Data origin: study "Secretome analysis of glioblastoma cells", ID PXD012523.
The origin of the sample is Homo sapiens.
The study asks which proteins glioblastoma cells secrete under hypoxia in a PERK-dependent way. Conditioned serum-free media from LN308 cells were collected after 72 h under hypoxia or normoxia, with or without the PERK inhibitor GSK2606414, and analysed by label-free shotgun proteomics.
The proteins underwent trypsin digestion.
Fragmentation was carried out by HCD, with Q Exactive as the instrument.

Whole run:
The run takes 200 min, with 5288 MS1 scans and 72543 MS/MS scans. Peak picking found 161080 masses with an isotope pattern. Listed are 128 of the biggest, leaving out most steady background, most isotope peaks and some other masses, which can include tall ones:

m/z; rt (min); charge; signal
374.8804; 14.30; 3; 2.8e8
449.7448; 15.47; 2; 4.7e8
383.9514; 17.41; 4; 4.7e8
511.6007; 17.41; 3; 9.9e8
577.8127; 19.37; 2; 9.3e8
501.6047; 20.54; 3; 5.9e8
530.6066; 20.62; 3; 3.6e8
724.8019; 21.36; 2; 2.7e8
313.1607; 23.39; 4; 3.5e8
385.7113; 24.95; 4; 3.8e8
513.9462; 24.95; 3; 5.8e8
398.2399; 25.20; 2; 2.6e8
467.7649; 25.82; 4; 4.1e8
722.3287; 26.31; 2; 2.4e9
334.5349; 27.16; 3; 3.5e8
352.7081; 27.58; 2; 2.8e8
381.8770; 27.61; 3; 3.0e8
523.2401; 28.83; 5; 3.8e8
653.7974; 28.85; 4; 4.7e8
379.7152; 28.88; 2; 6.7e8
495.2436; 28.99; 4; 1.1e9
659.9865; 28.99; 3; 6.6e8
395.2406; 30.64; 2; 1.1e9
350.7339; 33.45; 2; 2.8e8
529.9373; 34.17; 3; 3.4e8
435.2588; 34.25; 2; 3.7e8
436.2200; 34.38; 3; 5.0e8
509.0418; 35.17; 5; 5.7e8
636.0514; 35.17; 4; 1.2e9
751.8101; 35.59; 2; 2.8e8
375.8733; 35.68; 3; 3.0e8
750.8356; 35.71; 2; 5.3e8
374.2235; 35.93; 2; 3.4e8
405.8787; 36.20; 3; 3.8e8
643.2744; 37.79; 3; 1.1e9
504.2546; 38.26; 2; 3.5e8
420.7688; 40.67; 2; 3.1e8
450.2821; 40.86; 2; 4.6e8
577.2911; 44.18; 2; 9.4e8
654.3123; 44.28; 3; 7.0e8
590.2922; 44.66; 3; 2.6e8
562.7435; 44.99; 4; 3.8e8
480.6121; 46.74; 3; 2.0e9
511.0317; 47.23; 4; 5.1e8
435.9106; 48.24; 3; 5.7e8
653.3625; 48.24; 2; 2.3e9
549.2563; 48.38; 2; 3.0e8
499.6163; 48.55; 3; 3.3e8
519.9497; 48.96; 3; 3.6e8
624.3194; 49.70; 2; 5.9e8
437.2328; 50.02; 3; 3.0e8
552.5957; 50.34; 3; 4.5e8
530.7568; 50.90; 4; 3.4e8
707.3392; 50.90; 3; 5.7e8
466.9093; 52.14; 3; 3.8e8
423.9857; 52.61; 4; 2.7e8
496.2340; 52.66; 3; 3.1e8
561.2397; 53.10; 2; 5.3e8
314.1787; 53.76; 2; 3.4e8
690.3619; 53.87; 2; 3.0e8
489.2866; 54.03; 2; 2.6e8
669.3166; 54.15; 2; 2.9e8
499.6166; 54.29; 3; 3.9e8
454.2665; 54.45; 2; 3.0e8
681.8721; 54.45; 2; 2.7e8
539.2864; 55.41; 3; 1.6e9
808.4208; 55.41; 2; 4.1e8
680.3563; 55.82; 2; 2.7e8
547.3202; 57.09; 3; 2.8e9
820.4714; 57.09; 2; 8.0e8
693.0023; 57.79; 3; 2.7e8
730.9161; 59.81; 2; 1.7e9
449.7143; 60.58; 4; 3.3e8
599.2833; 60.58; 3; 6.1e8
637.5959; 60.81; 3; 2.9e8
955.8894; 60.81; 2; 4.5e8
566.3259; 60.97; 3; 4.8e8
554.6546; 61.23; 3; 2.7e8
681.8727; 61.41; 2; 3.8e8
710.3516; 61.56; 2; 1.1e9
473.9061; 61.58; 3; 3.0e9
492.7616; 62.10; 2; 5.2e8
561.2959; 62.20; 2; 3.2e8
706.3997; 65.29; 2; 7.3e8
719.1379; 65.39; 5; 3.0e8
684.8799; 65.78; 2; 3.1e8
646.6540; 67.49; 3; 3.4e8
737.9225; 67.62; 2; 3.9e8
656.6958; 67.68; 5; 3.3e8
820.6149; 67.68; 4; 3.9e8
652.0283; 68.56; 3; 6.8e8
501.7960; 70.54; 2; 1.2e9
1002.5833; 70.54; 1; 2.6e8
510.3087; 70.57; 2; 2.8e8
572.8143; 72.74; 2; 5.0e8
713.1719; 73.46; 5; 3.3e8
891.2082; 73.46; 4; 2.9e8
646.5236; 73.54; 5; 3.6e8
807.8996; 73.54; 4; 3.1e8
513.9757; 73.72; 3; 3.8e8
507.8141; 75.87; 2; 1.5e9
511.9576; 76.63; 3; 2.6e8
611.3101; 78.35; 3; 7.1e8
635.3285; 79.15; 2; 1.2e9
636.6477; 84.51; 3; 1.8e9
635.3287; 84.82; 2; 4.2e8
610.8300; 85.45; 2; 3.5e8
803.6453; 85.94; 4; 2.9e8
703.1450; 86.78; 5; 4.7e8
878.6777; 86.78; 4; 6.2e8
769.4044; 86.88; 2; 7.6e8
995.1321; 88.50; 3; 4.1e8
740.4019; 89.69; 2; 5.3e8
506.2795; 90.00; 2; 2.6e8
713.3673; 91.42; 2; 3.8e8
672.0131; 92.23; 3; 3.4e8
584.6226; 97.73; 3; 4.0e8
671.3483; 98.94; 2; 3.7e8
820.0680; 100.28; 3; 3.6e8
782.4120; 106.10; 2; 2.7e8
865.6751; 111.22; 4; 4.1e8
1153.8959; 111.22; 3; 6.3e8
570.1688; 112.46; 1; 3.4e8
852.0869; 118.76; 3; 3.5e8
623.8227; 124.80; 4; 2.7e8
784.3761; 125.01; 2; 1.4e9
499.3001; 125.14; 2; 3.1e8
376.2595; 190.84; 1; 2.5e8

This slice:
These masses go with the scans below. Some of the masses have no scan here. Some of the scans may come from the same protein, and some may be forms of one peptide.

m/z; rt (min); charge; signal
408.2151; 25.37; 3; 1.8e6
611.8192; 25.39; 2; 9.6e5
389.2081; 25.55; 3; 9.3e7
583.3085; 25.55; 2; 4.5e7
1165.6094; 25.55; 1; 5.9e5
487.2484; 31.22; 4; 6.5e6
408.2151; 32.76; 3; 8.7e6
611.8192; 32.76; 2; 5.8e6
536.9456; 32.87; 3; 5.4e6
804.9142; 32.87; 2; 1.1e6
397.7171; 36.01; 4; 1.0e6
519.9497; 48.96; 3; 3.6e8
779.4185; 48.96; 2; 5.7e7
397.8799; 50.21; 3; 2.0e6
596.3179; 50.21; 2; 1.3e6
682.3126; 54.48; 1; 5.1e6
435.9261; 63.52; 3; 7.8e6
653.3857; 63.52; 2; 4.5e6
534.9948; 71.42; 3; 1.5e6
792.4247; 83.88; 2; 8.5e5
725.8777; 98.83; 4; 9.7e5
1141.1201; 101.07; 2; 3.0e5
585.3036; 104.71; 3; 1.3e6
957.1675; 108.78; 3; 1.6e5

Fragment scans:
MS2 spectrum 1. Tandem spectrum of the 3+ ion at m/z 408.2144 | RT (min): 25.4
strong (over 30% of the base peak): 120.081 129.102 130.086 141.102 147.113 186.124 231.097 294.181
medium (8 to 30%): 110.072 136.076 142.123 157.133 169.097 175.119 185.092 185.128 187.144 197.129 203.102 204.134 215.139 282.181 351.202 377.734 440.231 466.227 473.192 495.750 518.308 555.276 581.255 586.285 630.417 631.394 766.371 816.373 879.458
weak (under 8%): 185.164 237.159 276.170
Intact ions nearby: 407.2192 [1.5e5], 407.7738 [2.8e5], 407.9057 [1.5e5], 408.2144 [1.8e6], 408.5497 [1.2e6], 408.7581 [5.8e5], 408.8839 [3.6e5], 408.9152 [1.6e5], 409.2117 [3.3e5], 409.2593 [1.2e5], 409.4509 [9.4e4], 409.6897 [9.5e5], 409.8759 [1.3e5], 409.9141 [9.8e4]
Putative IDs:
1) ITEIK(+57.02)DGDFK - 75%
Source protein: Decorin (DCN, P07585), if the peptide is right
Fragment assignments: 147.113: y1; 294.181: y2; 466.227: y4; 581.255: y5; 766.371: y6; 879.458: y7; 440.231: y7++; 555.276: y9++; 215.139: b2; 129.102: y1-H2O; 130.086: y1-NH3; 276.170: y2-H2O; 495.750: y8-H2O++; 197.129: b2-H2O; 187.144: a2; 120.081: immonium F

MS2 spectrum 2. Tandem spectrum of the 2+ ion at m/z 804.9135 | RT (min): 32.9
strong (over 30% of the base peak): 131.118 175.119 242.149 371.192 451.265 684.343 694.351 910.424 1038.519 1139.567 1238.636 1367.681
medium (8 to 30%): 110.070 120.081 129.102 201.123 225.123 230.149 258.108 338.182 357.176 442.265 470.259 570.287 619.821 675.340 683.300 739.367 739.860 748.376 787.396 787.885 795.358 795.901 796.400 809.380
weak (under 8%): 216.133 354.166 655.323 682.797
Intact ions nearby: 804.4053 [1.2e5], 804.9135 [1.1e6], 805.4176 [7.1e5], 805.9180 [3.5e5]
Putative IDs:
1) LQEVTKTDQDLYR - 99%
Source protein: Receptor-type tyrosine-protein phosphatase kappa (PTPRK, Q15262)
Fragment assignments: 175.119: y1; 338.182: y2; 451.265: y3; 694.351: y5; 809.380: y6; 910.424: y7; 1038.519: y8; 1139.567: y9; 570.287: y9++; 1238.636: y10; 619.821: y10++; 1367.681: y11; 684.343: y11++; 748.376: y12++; 242.149: b2; 371.192: b3; 470.259: b4; 675.340: y11-H2O++; 739.367: y12-H2O++; 739.860: y12-NH3++; 225.123: b2-NH3; 354.166: b3-NH3; 442.265: a4; 795.901: p-H2O++; 796.400: p-NH3++; 201.123: internal VT; 230.149: internal TK; 258.108: internal QE; 357.176: internal QEV

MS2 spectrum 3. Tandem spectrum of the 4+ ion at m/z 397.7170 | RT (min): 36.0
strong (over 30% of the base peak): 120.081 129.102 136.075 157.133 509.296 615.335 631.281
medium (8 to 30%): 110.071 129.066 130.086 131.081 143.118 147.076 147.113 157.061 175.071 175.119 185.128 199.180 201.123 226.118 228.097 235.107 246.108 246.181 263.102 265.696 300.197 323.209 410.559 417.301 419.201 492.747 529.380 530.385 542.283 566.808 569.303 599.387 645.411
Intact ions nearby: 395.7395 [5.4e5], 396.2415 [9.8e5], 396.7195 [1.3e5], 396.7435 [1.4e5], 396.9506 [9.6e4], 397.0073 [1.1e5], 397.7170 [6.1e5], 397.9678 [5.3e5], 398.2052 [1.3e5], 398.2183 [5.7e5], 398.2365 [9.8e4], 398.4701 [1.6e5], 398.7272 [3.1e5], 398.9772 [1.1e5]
Putative IDs:
1) SSAIPDFRDPQKVK - 99%
Source protein: Arf-GAP domain and FG repeat-containing protein 1 (AGFG1, P52594)
Fragment assignments: 147.113: y1; 246.181: y2; 599.387: y5; 300.197: y5++; 509.296: y8++; 566.808: y9++; 615.335: y10++; 410.559: y10+++; 175.071: b2; 246.108: b3; 129.102: y1-H2O; 130.086: y1-NH3; 157.061: b2-H2O; 228.097: b3-H2O; 147.076: a2; 157.133: internal AI-CO; 185.128: internal AI; 226.118: internal PQ; 235.107: internal DF-CO; 263.102: internal DF; 419.201: internal DFR; 631.281: internal PDFRD; 120.081: immonium F

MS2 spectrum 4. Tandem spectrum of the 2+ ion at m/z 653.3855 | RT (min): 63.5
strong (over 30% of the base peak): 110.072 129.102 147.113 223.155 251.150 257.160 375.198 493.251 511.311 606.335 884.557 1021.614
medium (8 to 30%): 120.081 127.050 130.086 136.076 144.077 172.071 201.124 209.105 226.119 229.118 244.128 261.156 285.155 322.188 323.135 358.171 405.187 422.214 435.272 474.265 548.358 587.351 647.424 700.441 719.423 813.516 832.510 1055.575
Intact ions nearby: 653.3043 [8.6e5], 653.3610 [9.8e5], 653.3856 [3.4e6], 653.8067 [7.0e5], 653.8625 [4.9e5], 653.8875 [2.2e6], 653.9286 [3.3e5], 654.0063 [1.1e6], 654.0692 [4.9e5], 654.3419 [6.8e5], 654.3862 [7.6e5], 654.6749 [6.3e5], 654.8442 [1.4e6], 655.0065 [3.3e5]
Putative IDs:
1) (+57.02)-NLHALILVNNK - 90%
Source protein: Decorin (DCN, P07585)
Fragment assignments: 147.113: y1; 261.156: y2; 375.198: y3; 474.265: y4; 587.351: y5; 700.441: y6; 813.516: y7; 884.557: y8; 1021.614: y9; 511.311: y9++; 172.071: b1; 285.155: b2; 422.214: b3; 493.251: b4; 606.335: b5; 719.423: b6; 832.510: b7; 129.102: y1-H2O; 130.086: y1-NH3; 244.128: y2-NH3; 358.171: y3-NH3; 405.187: b3-NH3; 144.077: a1; 257.160: a2; 209.105: internal HA; 223.155: internal LH-CO; 251.150: internal LH; 322.188: internal LHA; 435.272: internal LHAL; 110.072: immonium H

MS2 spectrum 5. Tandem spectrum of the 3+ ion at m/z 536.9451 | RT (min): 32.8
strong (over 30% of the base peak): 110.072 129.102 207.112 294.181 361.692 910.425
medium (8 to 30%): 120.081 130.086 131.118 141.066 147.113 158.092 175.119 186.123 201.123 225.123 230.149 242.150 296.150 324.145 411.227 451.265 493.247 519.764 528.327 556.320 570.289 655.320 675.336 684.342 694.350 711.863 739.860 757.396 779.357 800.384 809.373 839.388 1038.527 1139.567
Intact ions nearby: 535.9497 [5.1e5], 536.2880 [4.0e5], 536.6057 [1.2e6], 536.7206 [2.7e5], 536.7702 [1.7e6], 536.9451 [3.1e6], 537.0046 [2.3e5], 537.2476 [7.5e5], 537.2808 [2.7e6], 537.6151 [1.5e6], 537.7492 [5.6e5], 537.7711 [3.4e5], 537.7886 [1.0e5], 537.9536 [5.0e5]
The same neutral mass as scan 2, in a different charge state and at about the same time. Recurring here: that scan's y3, y5, y6, y7, y8, y9, y9++ and y11++.
Putative IDs:
1) LQEVTKTDQDLYR - 99%
Source protein: Receptor-type tyrosine-protein phosphatase kappa (PTPRK, Q15262)
Fragment assignments: 175.119: y1; 451.265: y3; 694.350: y5; 809.373: y6; 910.425: y7; 1038.527: y8; 519.764: y8++; 1139.567: y9; 570.289: y9++; 684.342: y11++; 242.150: b2; 158.092: y1-NH3; 675.336: y11-H2O++; 739.860: y12-NH3++; 225.123: b2-NH3

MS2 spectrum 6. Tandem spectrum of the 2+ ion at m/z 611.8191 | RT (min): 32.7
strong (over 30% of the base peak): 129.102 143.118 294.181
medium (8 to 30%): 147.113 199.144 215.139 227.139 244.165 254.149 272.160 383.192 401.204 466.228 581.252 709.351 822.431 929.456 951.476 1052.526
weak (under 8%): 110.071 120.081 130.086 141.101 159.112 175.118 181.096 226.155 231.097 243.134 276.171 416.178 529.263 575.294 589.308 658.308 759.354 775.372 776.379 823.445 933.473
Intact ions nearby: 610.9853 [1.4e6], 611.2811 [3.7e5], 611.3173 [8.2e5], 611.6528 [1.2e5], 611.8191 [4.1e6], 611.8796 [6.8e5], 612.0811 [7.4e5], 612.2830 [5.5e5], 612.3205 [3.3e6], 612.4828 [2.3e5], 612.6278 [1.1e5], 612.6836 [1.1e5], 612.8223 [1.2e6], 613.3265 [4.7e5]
Putative IDs:
1) (+57.02)-ITEIKDGDFK - 85%
Source protein: Decorin (DCN, P07585)
Fragment assignments: 147.113: y1; 294.181: y2; 466.228: y4; 581.252: y5; 709.351: y6; 822.431: y7; 951.476: y8; 1052.526: y9; 272.160: b2; 401.204: b3; 929.456: b8; 129.102: y1-H2O; 130.086: y1-NH3; 276.171: y2-H2O; 933.473: y8-H2O; 254.149: b2-H2O; 383.192: b3-H2O; 143.118: a1; 244.165: a2; 215.139: internal EI-CO; 231.097: internal TE; 243.134: internal EI; 416.178: internal KDGD; 120.081: immonium F

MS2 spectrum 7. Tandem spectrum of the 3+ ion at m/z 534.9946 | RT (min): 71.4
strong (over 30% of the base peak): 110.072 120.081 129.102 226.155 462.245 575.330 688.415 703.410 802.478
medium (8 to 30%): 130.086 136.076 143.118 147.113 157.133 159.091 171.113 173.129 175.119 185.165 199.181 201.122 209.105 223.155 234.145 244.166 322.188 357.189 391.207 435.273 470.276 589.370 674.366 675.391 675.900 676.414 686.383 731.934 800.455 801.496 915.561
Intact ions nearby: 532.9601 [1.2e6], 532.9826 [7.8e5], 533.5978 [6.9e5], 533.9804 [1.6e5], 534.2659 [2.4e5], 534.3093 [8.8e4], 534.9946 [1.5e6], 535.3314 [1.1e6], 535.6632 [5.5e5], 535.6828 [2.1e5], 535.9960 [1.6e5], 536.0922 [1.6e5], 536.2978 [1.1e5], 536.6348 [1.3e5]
Putative IDs:
1) (+26.02)-NLHALILVNNKISK - 85%
Source protein: Decorin (DCN, P07585)
Fragment assignments: 147.113: y1; 234.145: y2; 589.370: y5; 703.410: y6; 802.478: y7; 915.561: y8; 391.207: b3; 462.245: b4; 575.330: b5; 688.415: b6; 801.496: b7; 129.102: y1-H2O; 130.086: y1-NH3; 686.383: y6-NH3; 676.414: b12-H2O++; 226.155: a2; 173.129: internal IS-CO; 201.122: internal IS; 209.105: internal HA; 322.188: internal LHA; 357.189: internal NNK; 435.273: internal LHAL; 110.072: immonium H

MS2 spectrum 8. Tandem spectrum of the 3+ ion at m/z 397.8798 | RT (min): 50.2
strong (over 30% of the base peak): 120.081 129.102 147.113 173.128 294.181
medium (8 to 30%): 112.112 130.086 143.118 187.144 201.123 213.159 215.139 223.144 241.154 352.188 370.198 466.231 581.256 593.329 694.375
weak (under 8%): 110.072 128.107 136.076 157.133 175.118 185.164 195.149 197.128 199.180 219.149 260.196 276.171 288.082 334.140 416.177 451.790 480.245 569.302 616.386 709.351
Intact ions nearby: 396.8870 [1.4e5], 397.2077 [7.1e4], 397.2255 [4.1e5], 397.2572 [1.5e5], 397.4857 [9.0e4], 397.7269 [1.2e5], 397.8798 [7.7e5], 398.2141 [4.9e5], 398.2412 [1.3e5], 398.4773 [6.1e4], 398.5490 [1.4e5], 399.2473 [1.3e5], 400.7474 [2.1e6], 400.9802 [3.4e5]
Relative to scan 6, the neutral mass is about 31.01 Da lighter. Shared peaks include scan 6's y1, y2, y4, y5 and y6. Moved by the same mass: that scan's b2 to 241.154, b3 to 370.198.
Putative IDs:
1) (+26.02)-ITEIKDGDFK - 85%
Source protein: Decorin (DCN, P07585)
Fragment assignments: 147.113: y1; 294.181: y2; 466.231: y4; 581.256: y5; 709.351: y6; 241.154: b2; 370.198: b3; 129.102: y1-H2O; 130.086: y1-NH3; 276.171: y2-H2O; 223.144: b2-H2O; 352.188: b3-H2O; 112.112: a1; 213.159: a2; 288.082: internal DGD; 416.177: internal KDGD; 120.081: immonium F

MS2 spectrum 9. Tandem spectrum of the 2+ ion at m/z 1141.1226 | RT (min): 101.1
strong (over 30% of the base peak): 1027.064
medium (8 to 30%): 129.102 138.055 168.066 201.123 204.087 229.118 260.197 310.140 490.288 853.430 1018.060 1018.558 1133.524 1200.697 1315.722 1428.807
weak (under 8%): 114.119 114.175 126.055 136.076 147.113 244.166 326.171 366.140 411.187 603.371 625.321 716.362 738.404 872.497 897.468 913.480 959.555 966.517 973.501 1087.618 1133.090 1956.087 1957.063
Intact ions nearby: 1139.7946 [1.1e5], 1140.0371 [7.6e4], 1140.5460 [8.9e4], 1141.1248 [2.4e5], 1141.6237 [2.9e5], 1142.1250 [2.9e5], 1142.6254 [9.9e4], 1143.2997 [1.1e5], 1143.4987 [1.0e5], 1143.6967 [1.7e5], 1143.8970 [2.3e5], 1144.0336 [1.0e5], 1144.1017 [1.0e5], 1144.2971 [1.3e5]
Putative IDs:
1) DLPPDTTLLDLQNNKITEIK - 99%
Source protein: Decorin (DCN, P07585)
Fragment assignments: 147.113: y1; 260.197: y2; 490.288: y4; 603.371: y5; 959.555: y8; 1087.618: y9; 1200.697: y10; 1315.722: y11; 1428.807: y12; 872.497: y15++; 1027.064: y18++; 229.118: b2; 326.171: b3; 853.430: b8; 966.517: b9; 129.102: y1-H2O; 1018.060: y18-H2O++; 1018.558: y18-NH3++; 201.123: a2; 310.140: internal PPD; 411.187: internal PPDT; 625.321: internal PPDTTL

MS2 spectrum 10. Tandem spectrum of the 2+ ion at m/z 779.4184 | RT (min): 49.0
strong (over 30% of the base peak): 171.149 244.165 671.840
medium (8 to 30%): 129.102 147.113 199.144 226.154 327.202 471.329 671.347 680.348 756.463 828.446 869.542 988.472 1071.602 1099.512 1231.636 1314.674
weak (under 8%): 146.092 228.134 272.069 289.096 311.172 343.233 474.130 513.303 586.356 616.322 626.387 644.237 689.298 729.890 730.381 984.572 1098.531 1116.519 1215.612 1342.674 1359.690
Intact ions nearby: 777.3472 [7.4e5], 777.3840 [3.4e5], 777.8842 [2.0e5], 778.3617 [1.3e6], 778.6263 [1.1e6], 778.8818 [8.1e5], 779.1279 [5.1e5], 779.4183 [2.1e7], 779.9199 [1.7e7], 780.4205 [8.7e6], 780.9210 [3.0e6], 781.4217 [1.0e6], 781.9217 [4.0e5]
Putative IDs:
1) VVQC(+57.02)SDLGLDKVPK - 99%
Source protein: Decorin (DCN, P07585)
Fragment assignments: 147.113: y1; 244.165: y2; 343.233: y3; 471.329: y4; 586.356: y5; 756.463: y7; 869.542: y8; 984.572: y9; 1071.602: y10; 1231.636: y11; 616.322: y11++; 1359.690: y12; 680.348: y12++; 729.890: y13++; 199.144: b2; 327.202: b3; 689.298: b6; 1215.612: b11; 1314.674: b12; 129.102: y1-H2O; 226.154: y2-H2O; 1342.674: y12-NH3; 671.347: y12-H2O++; 671.840: y12-NH3++; 171.149: a2; 228.134: internal VQ; 289.096: internal QC(+57.02)

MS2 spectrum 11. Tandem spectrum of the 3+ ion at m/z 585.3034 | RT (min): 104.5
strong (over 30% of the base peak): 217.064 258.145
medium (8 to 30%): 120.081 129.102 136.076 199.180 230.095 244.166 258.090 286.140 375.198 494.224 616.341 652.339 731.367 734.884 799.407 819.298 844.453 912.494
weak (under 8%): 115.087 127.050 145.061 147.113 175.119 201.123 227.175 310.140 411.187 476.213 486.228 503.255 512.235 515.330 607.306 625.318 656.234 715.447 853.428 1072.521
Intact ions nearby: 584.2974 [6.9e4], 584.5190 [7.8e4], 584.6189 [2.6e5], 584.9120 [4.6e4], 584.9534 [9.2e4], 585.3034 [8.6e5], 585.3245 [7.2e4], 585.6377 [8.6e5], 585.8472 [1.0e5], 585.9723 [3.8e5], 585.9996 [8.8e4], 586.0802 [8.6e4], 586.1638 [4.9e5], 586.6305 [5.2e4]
Putative IDs:
1) (+57.02)-DLPPDTTLLDLQNNK - 70%
Source protein: Decorin (DCN, P07585), if the peptide is right
Fragment assignments: 147.113: y1; 375.198: y3; 503.255: y4; 616.341: y5; 731.367: y6; 844.453: y7; 734.884: y13++; 286.140: b2; 129.102: y1-H2O; 486.228: y4-NH3; 145.061: a1; 258.145: a2; 310.140: internal PPD; 411.187: internal PPDT; 512.235: internal PPDTT; 625.318: internal PPDTTL

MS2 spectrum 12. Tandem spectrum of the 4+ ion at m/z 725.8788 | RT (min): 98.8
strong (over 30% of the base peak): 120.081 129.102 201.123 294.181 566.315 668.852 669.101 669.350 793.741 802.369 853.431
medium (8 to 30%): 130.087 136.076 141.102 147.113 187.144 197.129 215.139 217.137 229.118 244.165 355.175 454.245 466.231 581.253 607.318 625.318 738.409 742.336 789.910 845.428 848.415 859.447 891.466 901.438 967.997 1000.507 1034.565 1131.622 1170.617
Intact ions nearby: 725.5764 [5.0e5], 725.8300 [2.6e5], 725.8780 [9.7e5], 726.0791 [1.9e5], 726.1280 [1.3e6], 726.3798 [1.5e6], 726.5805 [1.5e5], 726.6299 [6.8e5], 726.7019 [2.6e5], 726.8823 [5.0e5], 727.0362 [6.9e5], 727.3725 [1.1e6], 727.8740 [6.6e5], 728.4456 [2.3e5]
Putative IDs:
1) DLPPDTTLLDLQNNK(+57.02)ITEIKDGDFK - 15%
2) DLPPDTTLLDLQNNKITEIK(+57.02)DGDFK - 15%
3) DLPPDTTLLDLQNNKITE(+57.02)IKDGDFK - 5%
Source protein: Decorin (DCN, P07585), if the peptide is right
Fragment assignments (first sequence): 147.113: y1; 294.181: y2; 466.231: y4; 581.253: y5; 355.175: y6++; 789.910: y13++; 607.318: y15+++; 967.997: y16++; 891.466: y23+++; 668.852: y23++++; 229.118: b2; 853.431: b8; 129.102: y1-H2O; 130.087: y1-NH3; 845.428: y14-NH3++; 859.447: b15-H2O++; 201.123: a2; 187.144: internal TL-CO; 197.129: internal TL-H2O; 215.139: internal TL; 625.318: internal PPDTTL; 120.081: immonium F; 669.101: y23++++ isotope; 669.350: y23++++ 2nd isotope

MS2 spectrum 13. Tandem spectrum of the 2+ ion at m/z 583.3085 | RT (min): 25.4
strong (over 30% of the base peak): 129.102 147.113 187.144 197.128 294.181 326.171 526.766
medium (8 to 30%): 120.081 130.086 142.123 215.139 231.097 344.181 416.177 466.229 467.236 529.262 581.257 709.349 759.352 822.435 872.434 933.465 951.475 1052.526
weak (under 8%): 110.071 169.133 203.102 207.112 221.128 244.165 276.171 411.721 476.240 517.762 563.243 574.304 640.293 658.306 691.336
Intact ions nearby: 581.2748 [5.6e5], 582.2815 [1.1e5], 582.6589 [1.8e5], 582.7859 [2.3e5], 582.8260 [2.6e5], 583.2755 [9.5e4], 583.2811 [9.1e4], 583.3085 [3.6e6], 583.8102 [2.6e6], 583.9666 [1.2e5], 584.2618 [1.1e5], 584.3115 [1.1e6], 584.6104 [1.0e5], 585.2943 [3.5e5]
Against scan 6, the neutral mass is about 57.02 Da lighter. Shared peaks include scan 6's y1, y2, y4, y5, y6, y7, y8 and y9. Shifted by that mass: scan 6's b2 to 215.139, b3 to 344.181, b8 to 872.434.
Putative IDs:
1) ITEIKDGDFK - 99%
Source protein: Decorin (DCN, P07585)
Fragment assignments: 147.113: y1; 294.181: y2; 466.229: y4; 581.257: y5; 709.349: y6; 822.435: y7; 411.721: y7++; 951.475: y8; 476.240: y8++; 1052.526: y9; 526.766: y9++; 215.139: b2; 344.181: b3; 872.434: b8; 129.102: y1-H2O; 130.086: y1-NH3; 276.171: y2-H2O; 563.243: y5-H2O; 691.336: y6-H2O; 933.465: y8-H2O; 467.236: y8-H2O++; 517.762: y9-H2O++; 197.128: b2-H2O; 326.171: b3-H2O; 187.144: a2; 574.304: p-H2O++; 203.102: internal TE-CO; 231.097: internal TE; 416.177: internal KDGD; 120.081: immonium F

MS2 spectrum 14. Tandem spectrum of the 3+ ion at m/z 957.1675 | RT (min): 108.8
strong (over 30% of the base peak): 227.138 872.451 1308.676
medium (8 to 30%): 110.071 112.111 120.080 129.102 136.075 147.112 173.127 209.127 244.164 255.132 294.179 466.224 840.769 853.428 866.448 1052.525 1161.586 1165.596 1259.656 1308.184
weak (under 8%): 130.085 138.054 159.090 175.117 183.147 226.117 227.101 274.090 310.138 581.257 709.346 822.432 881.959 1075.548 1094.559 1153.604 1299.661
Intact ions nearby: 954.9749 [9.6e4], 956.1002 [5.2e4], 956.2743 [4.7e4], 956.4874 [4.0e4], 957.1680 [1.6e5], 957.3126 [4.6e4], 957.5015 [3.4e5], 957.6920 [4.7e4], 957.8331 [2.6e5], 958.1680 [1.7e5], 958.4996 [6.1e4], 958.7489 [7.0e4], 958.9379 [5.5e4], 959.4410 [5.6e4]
Relative to scan 8, this peptide measures about 1677.86 Da heavier. Recurring here: scan 8's y1, y2, y4, y5 and y6.
Putative IDs:
1) (+26.02)-DLPPDTTLLDLQNNKITEIKDGDFK - 80%
Source protein: Decorin (DCN, P07585), if the peptide is right
Fragment assignments: 147.112: y1; 294.179: y2; 466.224: y4; 581.257: y5; 709.346: y6; 822.432: y7; 1052.525: y9; 1165.596: y10; 881.959: y15++; 1153.604: y20++; 1259.656: y22++; 1308.184: y23++; 872.451: y23+++; 255.132: b2; 129.102: y1-H2O; 130.085: y1-NH3; 1094.559: y19-NH3++; 1299.661: y23-NH3++; 227.138: a2; 310.138: internal PPD; 120.080: immonium F; 1308.676: y23++ isotope

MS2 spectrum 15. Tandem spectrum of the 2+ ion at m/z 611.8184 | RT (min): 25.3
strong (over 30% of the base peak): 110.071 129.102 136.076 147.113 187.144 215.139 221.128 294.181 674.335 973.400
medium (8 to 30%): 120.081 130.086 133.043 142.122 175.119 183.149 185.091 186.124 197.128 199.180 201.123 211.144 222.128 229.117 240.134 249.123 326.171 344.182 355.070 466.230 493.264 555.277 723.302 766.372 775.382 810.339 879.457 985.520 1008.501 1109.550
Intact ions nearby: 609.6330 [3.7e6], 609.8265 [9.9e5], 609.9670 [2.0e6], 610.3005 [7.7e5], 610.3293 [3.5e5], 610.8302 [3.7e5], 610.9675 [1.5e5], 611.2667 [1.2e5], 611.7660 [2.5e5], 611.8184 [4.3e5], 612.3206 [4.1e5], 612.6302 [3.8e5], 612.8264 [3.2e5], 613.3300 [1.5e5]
Same precursor as scan 6, but 7 min earlier. A modification may sit on another residue here, which would move the fragments between the two sites. Recurring here: that scan's y1, y2 and y4.
Putative IDs:
1) ITEIK(+57.02)DGDFK - 60%
2) ITEIKD(+57.02)GDFK - 10%
Source protein: Decorin (DCN, P07585), if the peptide is right
Fragment assignments (first sequence): 147.113: y1; 294.181: y2; 466.230: y4; 766.372: y6; 879.457: y7; 1008.501: y8; 1109.550: y9; 555.277: y9++; 215.139: b2; 344.182: b3; 129.102: y1-H2O; 130.086: y1-NH3; 197.128: b2-H2O; 326.171: b3-H2O; 187.144: a2; 120.081: immonium F

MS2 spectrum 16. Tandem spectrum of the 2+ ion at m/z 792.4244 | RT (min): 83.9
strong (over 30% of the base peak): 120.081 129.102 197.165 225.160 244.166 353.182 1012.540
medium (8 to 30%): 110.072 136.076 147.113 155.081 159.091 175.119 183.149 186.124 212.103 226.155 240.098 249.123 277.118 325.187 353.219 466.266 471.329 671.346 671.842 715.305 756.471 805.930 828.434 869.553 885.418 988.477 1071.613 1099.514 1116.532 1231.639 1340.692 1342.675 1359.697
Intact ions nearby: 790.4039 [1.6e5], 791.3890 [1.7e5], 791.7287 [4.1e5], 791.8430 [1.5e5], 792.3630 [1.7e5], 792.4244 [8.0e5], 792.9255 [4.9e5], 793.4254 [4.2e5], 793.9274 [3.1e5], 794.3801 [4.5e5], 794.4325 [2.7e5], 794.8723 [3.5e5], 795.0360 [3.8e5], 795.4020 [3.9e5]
Against scan 10, this peptide measures about 26.01 Da heavier. The peaks in common include scan 10's y1, y2, y4, y7, y8, y10, y11 and y12. Shifted by that mass: scan 10's b2 to 225.160, b3 to 353.219, b6 to 715.305, b12 to 1340.692.
Putative IDs:
1) (+26.02)-VVQC(+57.02)SDLGLDKVPK - 80%
Source protein: Decorin (DCN, P07585), if the peptide is right
Fragment assignments: 147.113: y1; 244.166: y2; 471.329: y4; 756.471: y7; 869.553: y8; 1071.613: y10; 1231.639: y11; 1359.697: y12; 225.160: b2; 353.219: b3; 715.305: b6; 885.418: b8; 1340.692: b12; 129.102: y1-H2O; 226.155: y2-H2O; 1342.675: y12-NH3; 671.346: y12-H2O++; 671.842: y12-NH3++; 197.165: a2

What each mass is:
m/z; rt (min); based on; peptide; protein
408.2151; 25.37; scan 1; ITEIK(+57.02)DGDFK (uncertain); DCN, if the peptide is right
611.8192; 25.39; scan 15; ITEIK(+57.02)DGDFK (uncertain); DCN, if the peptide is right
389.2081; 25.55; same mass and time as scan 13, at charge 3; ITEIKDGDFK; DCN
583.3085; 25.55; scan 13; ITEIKDGDFK; DCN
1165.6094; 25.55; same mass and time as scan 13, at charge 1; ITEIKDGDFK; DCN
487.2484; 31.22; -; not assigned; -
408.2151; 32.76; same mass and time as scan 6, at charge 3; (+57.02)-ITEIKDGDFK; DCN
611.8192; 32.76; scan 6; (+57.02)-ITEIKDGDFK; DCN
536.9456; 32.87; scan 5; LQEVTKTDQDLYR; PTPRK
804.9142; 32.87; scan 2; LQEVTKTDQDLYR; PTPRK
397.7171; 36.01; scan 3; SSAIPDFRDPQKVK; AGFG1
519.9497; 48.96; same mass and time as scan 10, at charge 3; VVQC(+57.02)SDLGLDKVPK; DCN
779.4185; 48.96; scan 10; VVQC(+57.02)SDLGLDKVPK; DCN
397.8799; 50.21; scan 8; (+26.02)-ITEIKDGDFK; DCN
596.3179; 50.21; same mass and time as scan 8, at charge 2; (+26.02)-ITEIKDGDFK; DCN
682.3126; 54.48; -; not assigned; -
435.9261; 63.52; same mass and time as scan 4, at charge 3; (+57.02)-NLHALILVNNK; DCN
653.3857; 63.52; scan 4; (+57.02)-NLHALILVNNK; DCN
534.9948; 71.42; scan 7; (+26.02)-NLHALILVNNKISK; DCN
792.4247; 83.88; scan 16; (+26.02)-VVQC(+57.02)SDLGLDKVPK (uncertain); DCN, if the peptide is right
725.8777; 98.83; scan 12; DLPPDTTLLDLQNNK(+57.02)ITEIKDGDFK (only a guess); DCN, if the peptide is right
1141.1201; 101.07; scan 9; DLPPDTTLLDLQNNKITEIK; DCN
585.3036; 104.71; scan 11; (+57.02)-DLPPDTTLLDLQNNK (uncertain); DCN, if the peptide is right
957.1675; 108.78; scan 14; (+26.02)-DLPPDTTLLDLQNNKITEIKDGDFK (uncertain); DCN, if the peptide is right

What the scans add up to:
- Scans 4, 6, 7, 8, 9, 10 and 13: 5 peptides of Decorin (DCN, P07585). These scans cover residues 64-102 and 106-119 of its 359 residues. Scans 1, 11, 12, 14, 15 and 16 may belong here too.